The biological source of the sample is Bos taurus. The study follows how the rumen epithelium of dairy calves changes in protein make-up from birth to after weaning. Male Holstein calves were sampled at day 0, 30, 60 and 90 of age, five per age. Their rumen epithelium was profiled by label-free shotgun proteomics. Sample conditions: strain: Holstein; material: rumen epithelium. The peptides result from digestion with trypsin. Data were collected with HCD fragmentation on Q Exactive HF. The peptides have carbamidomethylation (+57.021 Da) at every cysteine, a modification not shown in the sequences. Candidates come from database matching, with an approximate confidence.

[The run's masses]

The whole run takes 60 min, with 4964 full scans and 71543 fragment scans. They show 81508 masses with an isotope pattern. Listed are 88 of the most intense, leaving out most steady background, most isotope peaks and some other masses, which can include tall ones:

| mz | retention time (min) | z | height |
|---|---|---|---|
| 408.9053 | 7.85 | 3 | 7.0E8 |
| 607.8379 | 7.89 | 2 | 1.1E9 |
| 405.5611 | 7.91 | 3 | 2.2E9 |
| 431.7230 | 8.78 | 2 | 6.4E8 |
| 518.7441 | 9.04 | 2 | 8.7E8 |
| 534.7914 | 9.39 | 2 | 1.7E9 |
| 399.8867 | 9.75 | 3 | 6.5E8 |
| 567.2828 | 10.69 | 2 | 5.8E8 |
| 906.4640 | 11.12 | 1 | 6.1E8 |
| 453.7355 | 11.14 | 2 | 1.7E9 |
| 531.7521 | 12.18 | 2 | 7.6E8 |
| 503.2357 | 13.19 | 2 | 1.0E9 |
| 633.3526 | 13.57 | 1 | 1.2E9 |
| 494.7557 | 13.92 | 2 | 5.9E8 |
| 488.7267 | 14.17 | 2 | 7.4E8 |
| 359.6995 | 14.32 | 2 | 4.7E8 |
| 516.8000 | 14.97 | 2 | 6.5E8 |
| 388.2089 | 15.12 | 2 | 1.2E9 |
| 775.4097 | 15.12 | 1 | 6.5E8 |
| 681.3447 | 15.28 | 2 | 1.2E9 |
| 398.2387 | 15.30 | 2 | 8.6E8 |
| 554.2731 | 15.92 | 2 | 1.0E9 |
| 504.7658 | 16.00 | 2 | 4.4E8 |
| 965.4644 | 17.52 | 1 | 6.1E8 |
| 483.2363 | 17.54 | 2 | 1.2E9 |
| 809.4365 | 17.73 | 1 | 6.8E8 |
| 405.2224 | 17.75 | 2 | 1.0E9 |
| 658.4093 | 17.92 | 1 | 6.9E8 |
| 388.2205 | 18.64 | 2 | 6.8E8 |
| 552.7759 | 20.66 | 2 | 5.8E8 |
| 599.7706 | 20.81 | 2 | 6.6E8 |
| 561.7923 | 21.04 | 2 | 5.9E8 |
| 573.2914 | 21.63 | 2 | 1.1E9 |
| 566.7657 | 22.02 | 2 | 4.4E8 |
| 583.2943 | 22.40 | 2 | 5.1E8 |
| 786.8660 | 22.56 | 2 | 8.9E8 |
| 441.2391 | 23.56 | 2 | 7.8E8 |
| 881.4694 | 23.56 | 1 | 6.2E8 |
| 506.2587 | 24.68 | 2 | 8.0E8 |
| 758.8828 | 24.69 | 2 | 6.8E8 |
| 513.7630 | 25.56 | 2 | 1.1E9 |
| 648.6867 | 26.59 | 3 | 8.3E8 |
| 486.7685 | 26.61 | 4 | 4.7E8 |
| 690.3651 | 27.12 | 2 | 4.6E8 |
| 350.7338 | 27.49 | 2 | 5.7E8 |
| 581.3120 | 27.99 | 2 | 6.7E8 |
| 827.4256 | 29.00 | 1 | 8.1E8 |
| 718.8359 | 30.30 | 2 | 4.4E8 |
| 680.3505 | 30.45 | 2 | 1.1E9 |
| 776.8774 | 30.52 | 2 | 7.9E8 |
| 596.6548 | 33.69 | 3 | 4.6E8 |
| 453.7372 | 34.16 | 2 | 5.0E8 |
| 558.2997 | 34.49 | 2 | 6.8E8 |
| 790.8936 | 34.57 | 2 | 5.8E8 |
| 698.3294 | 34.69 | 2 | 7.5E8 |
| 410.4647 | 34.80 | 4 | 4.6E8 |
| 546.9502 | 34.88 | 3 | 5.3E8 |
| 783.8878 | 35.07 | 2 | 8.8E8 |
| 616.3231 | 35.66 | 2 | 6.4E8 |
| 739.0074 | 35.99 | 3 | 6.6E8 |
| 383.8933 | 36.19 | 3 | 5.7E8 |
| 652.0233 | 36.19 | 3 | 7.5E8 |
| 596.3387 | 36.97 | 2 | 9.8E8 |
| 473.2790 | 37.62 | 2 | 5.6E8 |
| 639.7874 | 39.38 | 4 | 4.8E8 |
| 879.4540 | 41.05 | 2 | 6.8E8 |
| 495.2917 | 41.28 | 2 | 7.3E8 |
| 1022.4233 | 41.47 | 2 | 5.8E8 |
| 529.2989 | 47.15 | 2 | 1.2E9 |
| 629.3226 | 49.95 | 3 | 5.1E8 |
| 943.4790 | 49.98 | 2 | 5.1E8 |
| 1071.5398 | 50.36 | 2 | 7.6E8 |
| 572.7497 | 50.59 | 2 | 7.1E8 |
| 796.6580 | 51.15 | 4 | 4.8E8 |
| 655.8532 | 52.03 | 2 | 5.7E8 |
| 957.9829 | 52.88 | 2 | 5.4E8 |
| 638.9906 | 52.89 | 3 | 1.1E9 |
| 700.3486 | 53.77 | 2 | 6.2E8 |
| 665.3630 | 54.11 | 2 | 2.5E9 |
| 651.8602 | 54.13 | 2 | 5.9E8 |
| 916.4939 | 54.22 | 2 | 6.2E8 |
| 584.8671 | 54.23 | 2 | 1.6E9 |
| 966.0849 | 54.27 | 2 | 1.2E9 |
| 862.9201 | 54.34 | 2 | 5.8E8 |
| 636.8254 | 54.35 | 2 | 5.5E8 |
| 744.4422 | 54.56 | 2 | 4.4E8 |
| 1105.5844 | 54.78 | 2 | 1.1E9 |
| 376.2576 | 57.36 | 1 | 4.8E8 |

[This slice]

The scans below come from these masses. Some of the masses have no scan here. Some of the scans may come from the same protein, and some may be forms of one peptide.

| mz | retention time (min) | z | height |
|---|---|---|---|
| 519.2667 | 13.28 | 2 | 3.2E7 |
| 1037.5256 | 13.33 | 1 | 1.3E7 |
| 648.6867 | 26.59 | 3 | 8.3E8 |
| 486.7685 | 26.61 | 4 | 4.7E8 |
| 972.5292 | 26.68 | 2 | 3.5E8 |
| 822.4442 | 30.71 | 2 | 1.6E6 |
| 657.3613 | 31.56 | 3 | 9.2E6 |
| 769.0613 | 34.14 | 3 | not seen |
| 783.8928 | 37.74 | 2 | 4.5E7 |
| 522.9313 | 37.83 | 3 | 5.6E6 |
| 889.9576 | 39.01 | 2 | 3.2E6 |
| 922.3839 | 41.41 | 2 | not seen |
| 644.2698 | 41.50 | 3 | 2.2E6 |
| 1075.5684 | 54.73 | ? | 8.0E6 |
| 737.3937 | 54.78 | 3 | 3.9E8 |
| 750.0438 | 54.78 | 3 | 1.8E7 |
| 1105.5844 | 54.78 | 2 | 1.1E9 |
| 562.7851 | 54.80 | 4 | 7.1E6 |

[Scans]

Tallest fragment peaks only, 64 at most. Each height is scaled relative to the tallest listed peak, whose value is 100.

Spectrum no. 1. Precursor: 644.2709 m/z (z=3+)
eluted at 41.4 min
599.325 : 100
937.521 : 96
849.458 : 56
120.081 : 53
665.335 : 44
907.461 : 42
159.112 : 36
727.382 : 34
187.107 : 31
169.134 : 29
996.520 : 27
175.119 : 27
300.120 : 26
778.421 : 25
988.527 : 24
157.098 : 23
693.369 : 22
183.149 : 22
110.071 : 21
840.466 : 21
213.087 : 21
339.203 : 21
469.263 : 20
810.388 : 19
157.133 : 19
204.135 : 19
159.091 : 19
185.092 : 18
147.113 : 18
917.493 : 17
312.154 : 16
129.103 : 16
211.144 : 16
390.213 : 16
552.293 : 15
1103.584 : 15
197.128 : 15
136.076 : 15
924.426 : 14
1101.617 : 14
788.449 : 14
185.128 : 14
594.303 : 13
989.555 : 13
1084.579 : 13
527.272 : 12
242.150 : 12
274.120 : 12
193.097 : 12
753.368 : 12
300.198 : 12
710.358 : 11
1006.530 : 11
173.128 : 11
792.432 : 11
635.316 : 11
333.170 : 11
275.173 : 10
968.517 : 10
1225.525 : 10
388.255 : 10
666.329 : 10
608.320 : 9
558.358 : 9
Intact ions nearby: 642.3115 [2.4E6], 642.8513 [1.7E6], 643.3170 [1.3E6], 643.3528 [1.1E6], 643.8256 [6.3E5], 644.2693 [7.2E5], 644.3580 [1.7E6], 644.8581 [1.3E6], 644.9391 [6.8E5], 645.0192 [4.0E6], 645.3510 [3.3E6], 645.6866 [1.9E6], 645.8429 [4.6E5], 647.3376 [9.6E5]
Sequences that fit:
  SPDWGYDGENGPEHWGK [99%]
From: Carbonic anhydrase 1 (CA1, Q1LZA1)
Ion assignments:
mz,ion
110.071,H immonium
129.103,y1-H2O
136.076,Y immonium
147.113,y1
157.098,a2
159.091,W immonium
185.092,b2
187.107,y2-NH3
204.135,y2
300.120,b3
390.213,y3
527.272,y4
753.368,y6
810.388,y7
924.426,y8
1225.525,y11

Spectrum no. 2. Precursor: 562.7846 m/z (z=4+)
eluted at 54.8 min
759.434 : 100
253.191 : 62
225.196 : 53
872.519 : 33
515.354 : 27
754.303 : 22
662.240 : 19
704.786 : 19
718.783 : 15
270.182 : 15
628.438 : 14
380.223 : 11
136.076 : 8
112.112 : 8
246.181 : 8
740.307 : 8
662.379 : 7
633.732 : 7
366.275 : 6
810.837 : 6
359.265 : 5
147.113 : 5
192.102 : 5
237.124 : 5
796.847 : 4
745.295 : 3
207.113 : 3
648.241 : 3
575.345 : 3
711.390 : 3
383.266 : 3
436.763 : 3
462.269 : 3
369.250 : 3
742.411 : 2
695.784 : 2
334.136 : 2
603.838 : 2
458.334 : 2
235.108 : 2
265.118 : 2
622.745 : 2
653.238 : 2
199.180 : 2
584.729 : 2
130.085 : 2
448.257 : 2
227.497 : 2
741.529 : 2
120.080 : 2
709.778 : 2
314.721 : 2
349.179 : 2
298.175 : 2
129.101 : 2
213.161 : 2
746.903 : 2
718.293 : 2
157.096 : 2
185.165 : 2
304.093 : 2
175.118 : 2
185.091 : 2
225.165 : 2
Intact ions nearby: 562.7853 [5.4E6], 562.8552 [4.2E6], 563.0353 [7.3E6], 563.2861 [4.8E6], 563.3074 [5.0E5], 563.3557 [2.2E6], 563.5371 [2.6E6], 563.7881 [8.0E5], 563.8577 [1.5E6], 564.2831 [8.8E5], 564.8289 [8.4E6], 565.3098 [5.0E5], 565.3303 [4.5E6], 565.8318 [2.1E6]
Sequences that fit:
  YTSFADAASQADGLALIGVLVK, carrying a calcium ion in place of two protons (+37.947 Da) at an undetermined site [90%]
From: a variant or close relative of Carbonic anhydrase 1 (CA1, Q1LZA1)
Ion assignments:
mz,ion
120.080,F immonium
129.101,y1-H2O
130.085,y1-NH3
136.076,Y immonium
147.113,y1
237.124,a2
246.181,y2
265.118,b2
314.721,y6 2+
334.136,b3-H2O
359.265,y3
458.334,y4
515.354,y5
603.838,y12 2+
628.438,y6
711.390,y14 2+
741.529,y7
746.903,y15 2+

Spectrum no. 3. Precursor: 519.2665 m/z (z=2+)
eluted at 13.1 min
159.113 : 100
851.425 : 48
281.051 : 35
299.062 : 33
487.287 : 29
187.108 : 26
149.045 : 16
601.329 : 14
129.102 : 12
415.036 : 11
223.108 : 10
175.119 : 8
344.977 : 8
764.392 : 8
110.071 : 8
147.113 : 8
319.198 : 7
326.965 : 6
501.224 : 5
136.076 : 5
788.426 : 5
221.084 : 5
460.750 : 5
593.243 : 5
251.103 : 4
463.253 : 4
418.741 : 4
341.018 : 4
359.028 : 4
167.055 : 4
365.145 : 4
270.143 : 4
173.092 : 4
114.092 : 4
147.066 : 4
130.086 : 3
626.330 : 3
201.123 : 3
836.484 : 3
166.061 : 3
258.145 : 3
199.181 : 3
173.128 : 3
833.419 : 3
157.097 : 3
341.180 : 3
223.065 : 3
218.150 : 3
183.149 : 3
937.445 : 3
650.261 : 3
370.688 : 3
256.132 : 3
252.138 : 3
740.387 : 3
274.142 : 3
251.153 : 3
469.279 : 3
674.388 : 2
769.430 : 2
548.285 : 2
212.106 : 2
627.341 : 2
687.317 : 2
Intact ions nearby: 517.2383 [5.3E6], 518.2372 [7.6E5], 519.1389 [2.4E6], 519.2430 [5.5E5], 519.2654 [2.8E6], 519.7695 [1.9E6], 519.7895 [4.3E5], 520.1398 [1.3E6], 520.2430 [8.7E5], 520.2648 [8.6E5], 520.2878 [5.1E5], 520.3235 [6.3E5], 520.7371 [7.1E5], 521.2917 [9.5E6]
Sequences that fit:
  SVSYNPATAK [99%]
From: Carbonic anhydrase 1 (CA1, Q1LZA1)
Ion assignments:
mz,ion
129.102,y1-H2O
130.086,y1-NH3
136.076,Y immonium
147.113,y1
159.113,a2
173.092,internal AT
187.108,b2
201.123,y2-NH3
218.150,y2
223.108,internal SY-CO
251.103,internal SY
256.132,b3-H2O
270.143,internal PAT
274.142,b3
319.198,y3
341.180,internal PATA
365.145,internal SYN
469.279,y5-H2O
487.287,y5
601.329,y6
764.392,y7
833.419,y8-H2O
851.425,y8

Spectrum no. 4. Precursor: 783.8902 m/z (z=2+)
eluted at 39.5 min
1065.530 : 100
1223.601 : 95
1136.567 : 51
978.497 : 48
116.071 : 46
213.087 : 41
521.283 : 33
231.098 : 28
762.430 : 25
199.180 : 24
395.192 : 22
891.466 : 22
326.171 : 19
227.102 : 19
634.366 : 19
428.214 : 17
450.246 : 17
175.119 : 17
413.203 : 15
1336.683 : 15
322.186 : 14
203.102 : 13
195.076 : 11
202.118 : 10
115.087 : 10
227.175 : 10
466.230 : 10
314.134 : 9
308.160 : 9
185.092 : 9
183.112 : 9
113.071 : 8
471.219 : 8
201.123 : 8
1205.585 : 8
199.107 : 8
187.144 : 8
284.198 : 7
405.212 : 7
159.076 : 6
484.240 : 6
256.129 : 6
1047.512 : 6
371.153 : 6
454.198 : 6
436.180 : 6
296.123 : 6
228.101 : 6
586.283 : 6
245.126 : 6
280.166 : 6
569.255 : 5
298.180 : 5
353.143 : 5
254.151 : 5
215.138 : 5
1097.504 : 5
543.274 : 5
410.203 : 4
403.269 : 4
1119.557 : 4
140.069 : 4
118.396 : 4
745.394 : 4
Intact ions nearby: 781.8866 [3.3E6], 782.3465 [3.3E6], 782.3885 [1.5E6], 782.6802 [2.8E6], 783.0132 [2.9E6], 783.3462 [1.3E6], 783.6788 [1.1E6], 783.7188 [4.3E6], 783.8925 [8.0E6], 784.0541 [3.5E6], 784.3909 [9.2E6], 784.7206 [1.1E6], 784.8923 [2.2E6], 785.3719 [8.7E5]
Sequences that fit:
  ETISASSEQLAQFR [99%]
From: a variant or close relative of Carbonic anhydrase 1 (CA1, Q1LZA1)
Ion assignments:
mz,ion
159.076,internal SA
175.119,y1
183.112,internal IS-H2O
187.144,internal TI-CO
201.123,internal IS
203.102,a2
213.087,b2-H2O
215.138,internal TI
231.098,b2
322.186,y2
326.171,b3-H2O
413.203,b4-H2O
450.246,y3
484.240,b5-H2O
521.283,y4
634.366,y5
745.394,y6-NH3
762.430,y6
891.466,y7
978.497,y8
1047.512,y9-H2O
1065.530,y9
1136.567,y10
1205.585,y11-H2O
1223.601,y11
1336.683,y12

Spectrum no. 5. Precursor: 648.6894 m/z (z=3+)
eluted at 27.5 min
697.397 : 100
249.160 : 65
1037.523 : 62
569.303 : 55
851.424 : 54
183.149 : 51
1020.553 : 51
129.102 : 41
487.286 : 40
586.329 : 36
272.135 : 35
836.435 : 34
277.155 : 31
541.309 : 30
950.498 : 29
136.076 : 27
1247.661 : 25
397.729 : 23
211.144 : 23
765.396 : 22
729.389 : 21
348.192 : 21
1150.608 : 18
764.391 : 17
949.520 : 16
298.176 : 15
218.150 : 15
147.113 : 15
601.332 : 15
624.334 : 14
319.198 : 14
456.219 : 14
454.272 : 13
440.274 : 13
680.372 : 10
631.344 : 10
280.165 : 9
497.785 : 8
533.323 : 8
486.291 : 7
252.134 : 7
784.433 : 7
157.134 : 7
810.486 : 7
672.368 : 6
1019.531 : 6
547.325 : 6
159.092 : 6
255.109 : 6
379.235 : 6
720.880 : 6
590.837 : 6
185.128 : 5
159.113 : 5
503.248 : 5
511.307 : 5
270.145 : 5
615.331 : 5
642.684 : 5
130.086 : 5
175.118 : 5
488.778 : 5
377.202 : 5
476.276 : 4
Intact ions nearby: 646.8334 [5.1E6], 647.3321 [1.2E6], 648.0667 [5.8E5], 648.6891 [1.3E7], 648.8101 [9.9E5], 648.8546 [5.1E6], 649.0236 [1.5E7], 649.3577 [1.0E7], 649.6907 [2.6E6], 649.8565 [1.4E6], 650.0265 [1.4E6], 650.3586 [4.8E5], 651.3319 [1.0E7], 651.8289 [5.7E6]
Relative to scan 3, this peptide measures about 906.53 Da heavier. Shared peaks include scan 3's y1, y2, y3, y5, y6, y7 and y8.
Sequences that fit:
  RDPSLKPLSVSYNPATAK [99%]
From: Carbonic anhydrase 1 (CA1, Q1LZA1)
Ion assignments:
mz,ion
129.102,y1-H2O
130.086,y1-NH3
136.076,Y immonium
147.113,y1
183.149,internal PL-CO
211.144,internal PL
218.150,y2
252.134,internal PAT-H2O
255.109,b2-NH3
270.145,internal PAT
272.135,b2
280.165,internal PSL-H2O
298.176,internal PSL
319.198,y3
397.729,b7 2+
454.272,b8 2+
456.219,b4
487.286,y5
488.778,b9-H2O 2+
497.785,b9 2+
541.309,a5
547.325,b10 2+
569.303,b5
590.837,b11 2+
601.332,y6
615.331,y12-H2O 2+
624.334,y12 2+
642.684,precursor-H2O 3+
672.368,b12 2+
680.372,b6-NH3
697.397,b6
720.880,b13-NH3 2+
729.389,b13 2+
764.391,y7
851.424,y8
950.498,y9
1037.523,y10
1150.608,y11
1247.661,y12

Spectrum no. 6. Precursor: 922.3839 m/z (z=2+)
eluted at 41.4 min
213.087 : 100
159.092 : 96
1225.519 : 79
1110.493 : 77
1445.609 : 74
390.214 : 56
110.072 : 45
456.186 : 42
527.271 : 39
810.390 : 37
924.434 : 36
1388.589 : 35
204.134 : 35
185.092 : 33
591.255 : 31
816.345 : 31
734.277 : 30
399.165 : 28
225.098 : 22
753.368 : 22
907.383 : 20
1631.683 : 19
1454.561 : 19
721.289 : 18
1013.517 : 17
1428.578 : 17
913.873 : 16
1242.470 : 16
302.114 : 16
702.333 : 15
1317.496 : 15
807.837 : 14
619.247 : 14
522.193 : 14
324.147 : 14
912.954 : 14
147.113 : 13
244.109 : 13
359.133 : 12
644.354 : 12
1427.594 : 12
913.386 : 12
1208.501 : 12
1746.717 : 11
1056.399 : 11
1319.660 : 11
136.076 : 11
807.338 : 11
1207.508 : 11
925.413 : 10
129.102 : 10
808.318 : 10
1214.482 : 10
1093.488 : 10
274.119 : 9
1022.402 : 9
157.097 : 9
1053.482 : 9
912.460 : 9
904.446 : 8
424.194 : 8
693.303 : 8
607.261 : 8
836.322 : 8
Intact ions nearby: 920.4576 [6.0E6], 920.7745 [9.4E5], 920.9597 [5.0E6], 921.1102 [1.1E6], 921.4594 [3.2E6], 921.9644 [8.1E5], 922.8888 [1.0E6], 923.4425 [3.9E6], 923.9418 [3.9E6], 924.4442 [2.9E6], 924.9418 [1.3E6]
Relative to scan 1, this peptide measures about 87.04 Da lighter. Recurring here: scan 1's y1, y2, y3, y4, y6, y7, y8 and y11. Shifted by that mass: scan 1's b3 to 213.087 (b2 here).
Sequences that fit:
  PDWGYDGENGPEHWGK [99%]
From: Carbonic anhydrase 1 (CA1, Q1LZA1)
Ion assignments:
mz,ion
110.072,H immonium
129.102,y1-H2O
136.076,Y immonium
147.113,y1
159.092,W immonium
185.092,a2
204.134,y2
213.087,b2
244.109,internal WG
274.119,internal DW-CO
302.114,internal DW
324.147,internal HW
359.133,internal DWG
390.214,y3
399.165,b3
456.186,b4
527.271,y4
591.255,a5
607.261,internal PEHWG
619.247,b5
734.277,b6
753.368,y6
807.338,y14-H2O 2+
807.837,y14-NH3 2+
810.390,y7
816.345,y14 2+
913.386,precursor-H2O 2+
913.873,precursor-NH3 2+
924.434,y8
1053.482,y9
1110.493,y10
1207.508,y11-H2O
1208.501,y11-NH3
1225.519,y11
1317.496,b12
1388.589,y12
1427.594,y13-H2O
1428.578,y13-NH3
1445.609,y13
1454.561,b13
1631.683,y14
1746.717,y15

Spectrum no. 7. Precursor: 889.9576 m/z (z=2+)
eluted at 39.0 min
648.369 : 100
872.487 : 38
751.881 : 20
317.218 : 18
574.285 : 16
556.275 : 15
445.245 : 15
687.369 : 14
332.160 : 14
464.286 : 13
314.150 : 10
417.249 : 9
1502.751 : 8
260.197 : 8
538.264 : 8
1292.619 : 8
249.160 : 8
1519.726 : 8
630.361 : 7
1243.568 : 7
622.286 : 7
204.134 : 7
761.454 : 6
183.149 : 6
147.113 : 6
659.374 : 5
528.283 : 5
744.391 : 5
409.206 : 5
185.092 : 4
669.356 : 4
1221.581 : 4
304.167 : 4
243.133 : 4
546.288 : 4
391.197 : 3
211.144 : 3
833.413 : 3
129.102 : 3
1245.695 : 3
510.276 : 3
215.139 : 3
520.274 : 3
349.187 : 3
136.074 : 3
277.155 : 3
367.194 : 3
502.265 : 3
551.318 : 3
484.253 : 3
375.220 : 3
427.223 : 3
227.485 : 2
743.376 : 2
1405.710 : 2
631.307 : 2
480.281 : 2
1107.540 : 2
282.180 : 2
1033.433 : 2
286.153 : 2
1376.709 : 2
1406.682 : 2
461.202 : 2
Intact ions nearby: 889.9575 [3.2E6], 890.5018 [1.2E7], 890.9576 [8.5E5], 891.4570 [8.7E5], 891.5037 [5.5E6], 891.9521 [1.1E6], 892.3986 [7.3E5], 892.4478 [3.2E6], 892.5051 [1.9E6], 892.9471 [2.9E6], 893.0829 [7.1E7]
Sequences that fit:
  LYPIANGNNQSPIDIK + a sodium ion in place of a proton (+21.982 Da) (site open) [90%]
From: Carbonic anhydrase 1 (CA1, Q1LZA1)
Ion assignments:
mz,ion
129.102,y1-H2O
136.074,Y immonium
147.113,y1
249.160,a2
260.197,y2
277.155,b2
743.376,y14-NH3 2+
751.881,y14 2+
833.413,y15 2+
1107.540,y10
1221.581,y11
1292.619,y12
1405.710,y13
1502.751,y14
1519.726,b14

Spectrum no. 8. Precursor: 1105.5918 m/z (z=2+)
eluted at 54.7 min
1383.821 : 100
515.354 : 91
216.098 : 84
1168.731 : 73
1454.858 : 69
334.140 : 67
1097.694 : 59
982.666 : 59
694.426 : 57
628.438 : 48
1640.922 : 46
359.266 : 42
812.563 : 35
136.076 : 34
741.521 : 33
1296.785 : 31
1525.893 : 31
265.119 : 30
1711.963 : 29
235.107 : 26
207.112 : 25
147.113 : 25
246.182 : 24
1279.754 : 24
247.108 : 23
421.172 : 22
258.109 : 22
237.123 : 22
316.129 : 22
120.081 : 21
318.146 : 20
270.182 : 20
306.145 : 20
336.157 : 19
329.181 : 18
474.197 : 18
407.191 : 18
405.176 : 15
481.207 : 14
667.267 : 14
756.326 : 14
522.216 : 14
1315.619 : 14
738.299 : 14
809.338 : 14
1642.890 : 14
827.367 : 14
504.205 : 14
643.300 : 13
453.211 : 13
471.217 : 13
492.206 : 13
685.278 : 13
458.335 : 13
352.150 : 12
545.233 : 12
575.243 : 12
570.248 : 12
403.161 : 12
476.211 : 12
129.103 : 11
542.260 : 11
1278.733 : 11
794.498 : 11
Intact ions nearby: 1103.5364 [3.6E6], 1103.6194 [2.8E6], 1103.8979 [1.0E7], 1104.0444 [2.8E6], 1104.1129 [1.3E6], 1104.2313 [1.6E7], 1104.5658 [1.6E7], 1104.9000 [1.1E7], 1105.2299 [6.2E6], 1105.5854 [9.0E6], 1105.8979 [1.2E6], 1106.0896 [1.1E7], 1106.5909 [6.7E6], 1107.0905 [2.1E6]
Compared with scan 2, this peptide measures about 37.94 Da lighter. Recurring here: scan 2's b2, y1, y2, y3, y4, y5, y6 and y7.
Sequences that fit:
  YTSFADAASQADGLALIGVLVK [99%]
From: a variant or close relative of Carbonic anhydrase 1 (CA1, Q1LZA1)
Ion assignments:
mz,ion
120.081,F immonium
129.103,y1-H2O
136.076,Y immonium
147.113,y1
207.112,internal SF-CO
216.098,internal SQ
235.107,internal SF
237.123,a2
246.182,y2
247.108,b2-H2O
258.109,internal ADA
265.119,b2
270.182,internal IGV
306.145,internal SFA
318.146,internal TSF-H2O
334.140,b3-H2O
336.157,internal TSF
352.150,b3
359.266,y3
405.176,internal FADA
407.191,internal TSFA
421.172,internal SFAD
458.335,y4
481.207,b4-H2O
515.354,y5
628.438,y6
667.267,b6-H2O
685.278,b6
741.521,y7
756.326,b7
809.338,b8-H2O
812.563,y8
827.367,b8
982.666,y10
1097.694,y11
1168.731,y12
1279.754,y13-NH3
1296.785,y13
1383.821,y14
1454.858,y15
1525.893,y16
1640.922,y17
1711.963,y18

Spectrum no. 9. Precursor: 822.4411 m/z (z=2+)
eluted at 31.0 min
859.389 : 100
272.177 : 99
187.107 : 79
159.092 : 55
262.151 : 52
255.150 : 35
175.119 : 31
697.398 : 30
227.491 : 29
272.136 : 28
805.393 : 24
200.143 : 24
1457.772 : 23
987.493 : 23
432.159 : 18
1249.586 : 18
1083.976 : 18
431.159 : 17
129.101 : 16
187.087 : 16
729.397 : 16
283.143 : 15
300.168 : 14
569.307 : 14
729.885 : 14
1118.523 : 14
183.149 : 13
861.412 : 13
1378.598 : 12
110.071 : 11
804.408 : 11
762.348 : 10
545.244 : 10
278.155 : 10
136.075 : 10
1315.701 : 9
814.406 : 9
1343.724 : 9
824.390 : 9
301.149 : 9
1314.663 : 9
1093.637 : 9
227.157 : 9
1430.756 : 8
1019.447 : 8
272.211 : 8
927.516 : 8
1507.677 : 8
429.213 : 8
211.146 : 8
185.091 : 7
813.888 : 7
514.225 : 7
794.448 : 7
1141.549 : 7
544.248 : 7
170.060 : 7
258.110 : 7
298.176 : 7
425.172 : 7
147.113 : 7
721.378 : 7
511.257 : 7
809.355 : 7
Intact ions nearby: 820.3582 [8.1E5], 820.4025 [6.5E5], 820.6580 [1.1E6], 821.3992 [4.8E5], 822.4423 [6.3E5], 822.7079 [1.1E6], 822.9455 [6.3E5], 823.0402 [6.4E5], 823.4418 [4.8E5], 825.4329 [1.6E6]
Relative to scan 5, the neutral mass is about 300.18 Da lighter. Recurring here: scan 5's b2, b5, b6 and b13 2+. Shifted by that mass: that scan's y5 to 187.107 (y2 here), y6 to 301.149 (y3 here).
Sequences that fit:
  RDPSLKPLSVSYNPA [99%]
From: Carbonic anhydrase 1 (CA1, Q1LZA1)
Ion assignments:
mz,ion
136.075,Y immonium
187.107,y2
272.136,b2
298.176,internal PSL
301.149,y3
569.307,b5
697.398,b6
729.397,b13 2+
794.448,b7
1093.637,b10
1343.724,b12
1457.772,b13

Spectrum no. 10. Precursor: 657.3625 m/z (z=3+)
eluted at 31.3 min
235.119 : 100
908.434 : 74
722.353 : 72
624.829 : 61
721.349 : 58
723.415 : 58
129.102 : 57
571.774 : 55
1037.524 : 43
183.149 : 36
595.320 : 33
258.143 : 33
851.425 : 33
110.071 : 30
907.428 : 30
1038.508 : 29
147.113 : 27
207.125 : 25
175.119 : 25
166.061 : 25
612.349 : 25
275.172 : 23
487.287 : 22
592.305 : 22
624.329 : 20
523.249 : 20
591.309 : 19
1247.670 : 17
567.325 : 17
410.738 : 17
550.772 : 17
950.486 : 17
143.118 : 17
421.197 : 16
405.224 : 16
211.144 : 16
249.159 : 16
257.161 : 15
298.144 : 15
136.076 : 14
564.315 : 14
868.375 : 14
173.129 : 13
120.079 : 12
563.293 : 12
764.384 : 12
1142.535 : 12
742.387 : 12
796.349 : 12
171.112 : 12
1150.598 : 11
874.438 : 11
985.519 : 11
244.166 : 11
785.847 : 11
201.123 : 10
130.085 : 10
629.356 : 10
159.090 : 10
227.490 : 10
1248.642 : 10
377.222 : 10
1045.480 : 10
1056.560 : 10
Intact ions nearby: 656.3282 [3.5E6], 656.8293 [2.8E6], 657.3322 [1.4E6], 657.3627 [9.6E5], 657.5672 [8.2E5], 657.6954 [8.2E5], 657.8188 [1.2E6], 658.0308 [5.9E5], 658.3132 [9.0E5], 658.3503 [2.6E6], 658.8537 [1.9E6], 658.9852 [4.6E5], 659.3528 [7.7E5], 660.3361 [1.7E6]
Relative to scan 5, this peptide measures about 26.02 Da heavier. The peaks in common include that scan's y5, y7, y8, y9, y10, y11, y12 and y12 2+. Moved by the same mass, divided by the ion's charge: that scan's b5 to 595.320, b6 to 723.415, b7 2+ to 410.738, b13 2+ to 742.387.
Sequences that fit:
  (+26.02)-RDPSLKPLSVSYNPATAK [75%]
  something unlisted [25%]
From: Carbonic anhydrase 1 (CA1, Q1LZA1), if the peptide is right
Ion assignments:
mz,ion
129.102,y1-H2O
130.085,y1-NH3
136.076,Y immonium
147.113,y1
201.123,y2-NH3
410.738,b7 2+
487.287,y5
567.325,a5
595.320,b5
624.329,y12 2+
723.415,b6
742.387,b13 2+
764.384,y7
851.425,y8
950.486,y9
1037.524,y10
1150.598,y11
1247.670,y12

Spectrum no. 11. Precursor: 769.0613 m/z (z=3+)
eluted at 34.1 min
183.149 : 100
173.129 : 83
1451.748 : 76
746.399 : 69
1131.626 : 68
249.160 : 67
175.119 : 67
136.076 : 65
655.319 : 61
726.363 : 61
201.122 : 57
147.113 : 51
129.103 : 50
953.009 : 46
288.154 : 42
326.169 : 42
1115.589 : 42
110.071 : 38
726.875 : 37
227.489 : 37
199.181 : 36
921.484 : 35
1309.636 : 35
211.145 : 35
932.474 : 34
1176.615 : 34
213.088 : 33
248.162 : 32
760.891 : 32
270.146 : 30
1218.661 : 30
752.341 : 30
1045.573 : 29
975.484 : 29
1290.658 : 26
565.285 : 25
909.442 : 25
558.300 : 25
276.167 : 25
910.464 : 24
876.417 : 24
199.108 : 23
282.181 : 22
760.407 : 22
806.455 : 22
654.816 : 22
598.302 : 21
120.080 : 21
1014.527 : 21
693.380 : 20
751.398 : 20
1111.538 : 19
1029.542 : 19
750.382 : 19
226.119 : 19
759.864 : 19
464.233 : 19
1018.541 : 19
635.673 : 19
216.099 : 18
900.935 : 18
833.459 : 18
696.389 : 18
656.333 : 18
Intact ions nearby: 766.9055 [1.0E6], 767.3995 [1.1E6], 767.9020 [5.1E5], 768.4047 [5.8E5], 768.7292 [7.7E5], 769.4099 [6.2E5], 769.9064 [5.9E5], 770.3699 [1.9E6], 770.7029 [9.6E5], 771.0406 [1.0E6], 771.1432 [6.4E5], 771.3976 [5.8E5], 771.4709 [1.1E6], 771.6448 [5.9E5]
Sequences that fit:
  LYPIAN(+0.98)GNNQSPIDIKTSETK at M+1 [65%]
  LYPIANGNN(+0.98)QSPIDIKTSETK at M+1 [10%]
  LYPIANGN(+0.98)NQSPIDIKTSETK at M+1 [10%]
  something unlisted [15%]
From: Carbonic anhydrase 1 (CA1, Q1LZA1)
Ion assignments (first sequence):
mz,ion
129.103,y1-H2O
136.076,Y immonium
147.113,y1
248.162,y2
249.160,a2
282.181,internal PIA
326.169,internal PID
464.233,y4
565.285,y5
656.333,b6-NH3
693.380,y6
806.455,y7
900.935,y17-NH3 2+
909.442,y17 2+
921.484,y8
1014.527,y19 2+
1131.626,y10
1218.661,y11

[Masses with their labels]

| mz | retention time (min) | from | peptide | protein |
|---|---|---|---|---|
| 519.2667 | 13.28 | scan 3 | SVSYNPATAK | CA1 |
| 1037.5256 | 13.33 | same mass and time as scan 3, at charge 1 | SVSYNPATAK | CA1 |
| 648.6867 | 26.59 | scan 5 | RDPSLKPLSVSYNPATAK | CA1 |
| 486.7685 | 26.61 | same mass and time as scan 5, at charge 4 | RDPSLKPLSVSYNPATAK | CA1 |
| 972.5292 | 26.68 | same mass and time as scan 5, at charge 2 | RDPSLKPLSVSYNPATAK | CA1 |
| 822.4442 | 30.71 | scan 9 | RDPSLKPLSVSYNPA | CA1 |
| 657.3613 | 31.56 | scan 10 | (+26.02)-RDPSLKPLSVSYNPATAK (uncertain) | CA1, if the peptide is right |
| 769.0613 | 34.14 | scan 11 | LYPIAN(+0.98)GNNQSPIDIKTSETK at M+1 (uncertain) | CA1 |
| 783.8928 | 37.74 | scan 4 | ETISASSEQLAQFR | a variant or close relative of CA1 |
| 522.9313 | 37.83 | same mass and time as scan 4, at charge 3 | ETISASSEQLAQFR | a variant or close relative of CA1 |
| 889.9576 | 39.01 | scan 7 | LYPIANGNNQSPIDIK with a sodium ion in place of a proton (+21.982 Da) (unlocalised) | CA1 |
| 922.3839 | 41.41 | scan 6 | PDWGYDGENGPEHWGK | CA1 |
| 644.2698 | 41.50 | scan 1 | SPDWGYDGENGPEHWGK | CA1 |
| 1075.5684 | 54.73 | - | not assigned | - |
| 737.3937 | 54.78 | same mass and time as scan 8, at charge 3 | YTSFADAASQADGLALIGVLVK | a variant or close relative of CA1 |
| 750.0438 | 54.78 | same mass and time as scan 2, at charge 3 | YTSFADAASQADGLALIGVLVK plus a calcium ion in place of two protons (+37.947 Da), site not determined | a variant or close relative of CA1 |
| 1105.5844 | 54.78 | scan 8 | YTSFADAASQADGLALIGVLVK | a variant or close relative of CA1 |
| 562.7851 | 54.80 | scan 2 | YTSFADAASQADGLALIGVLVK with a calcium ion in place of two protons (+37.947 Da) (unlocalised) | a variant or close relative of CA1 |

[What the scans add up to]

- Scans 1, 2, 3, 4, 5, 6, 7, 8, 9 and 11: 9 peptides of Carbonic anhydrase 1 (CA1, Q1LZA1) or of its close relatives. Scan 10 may belong here too.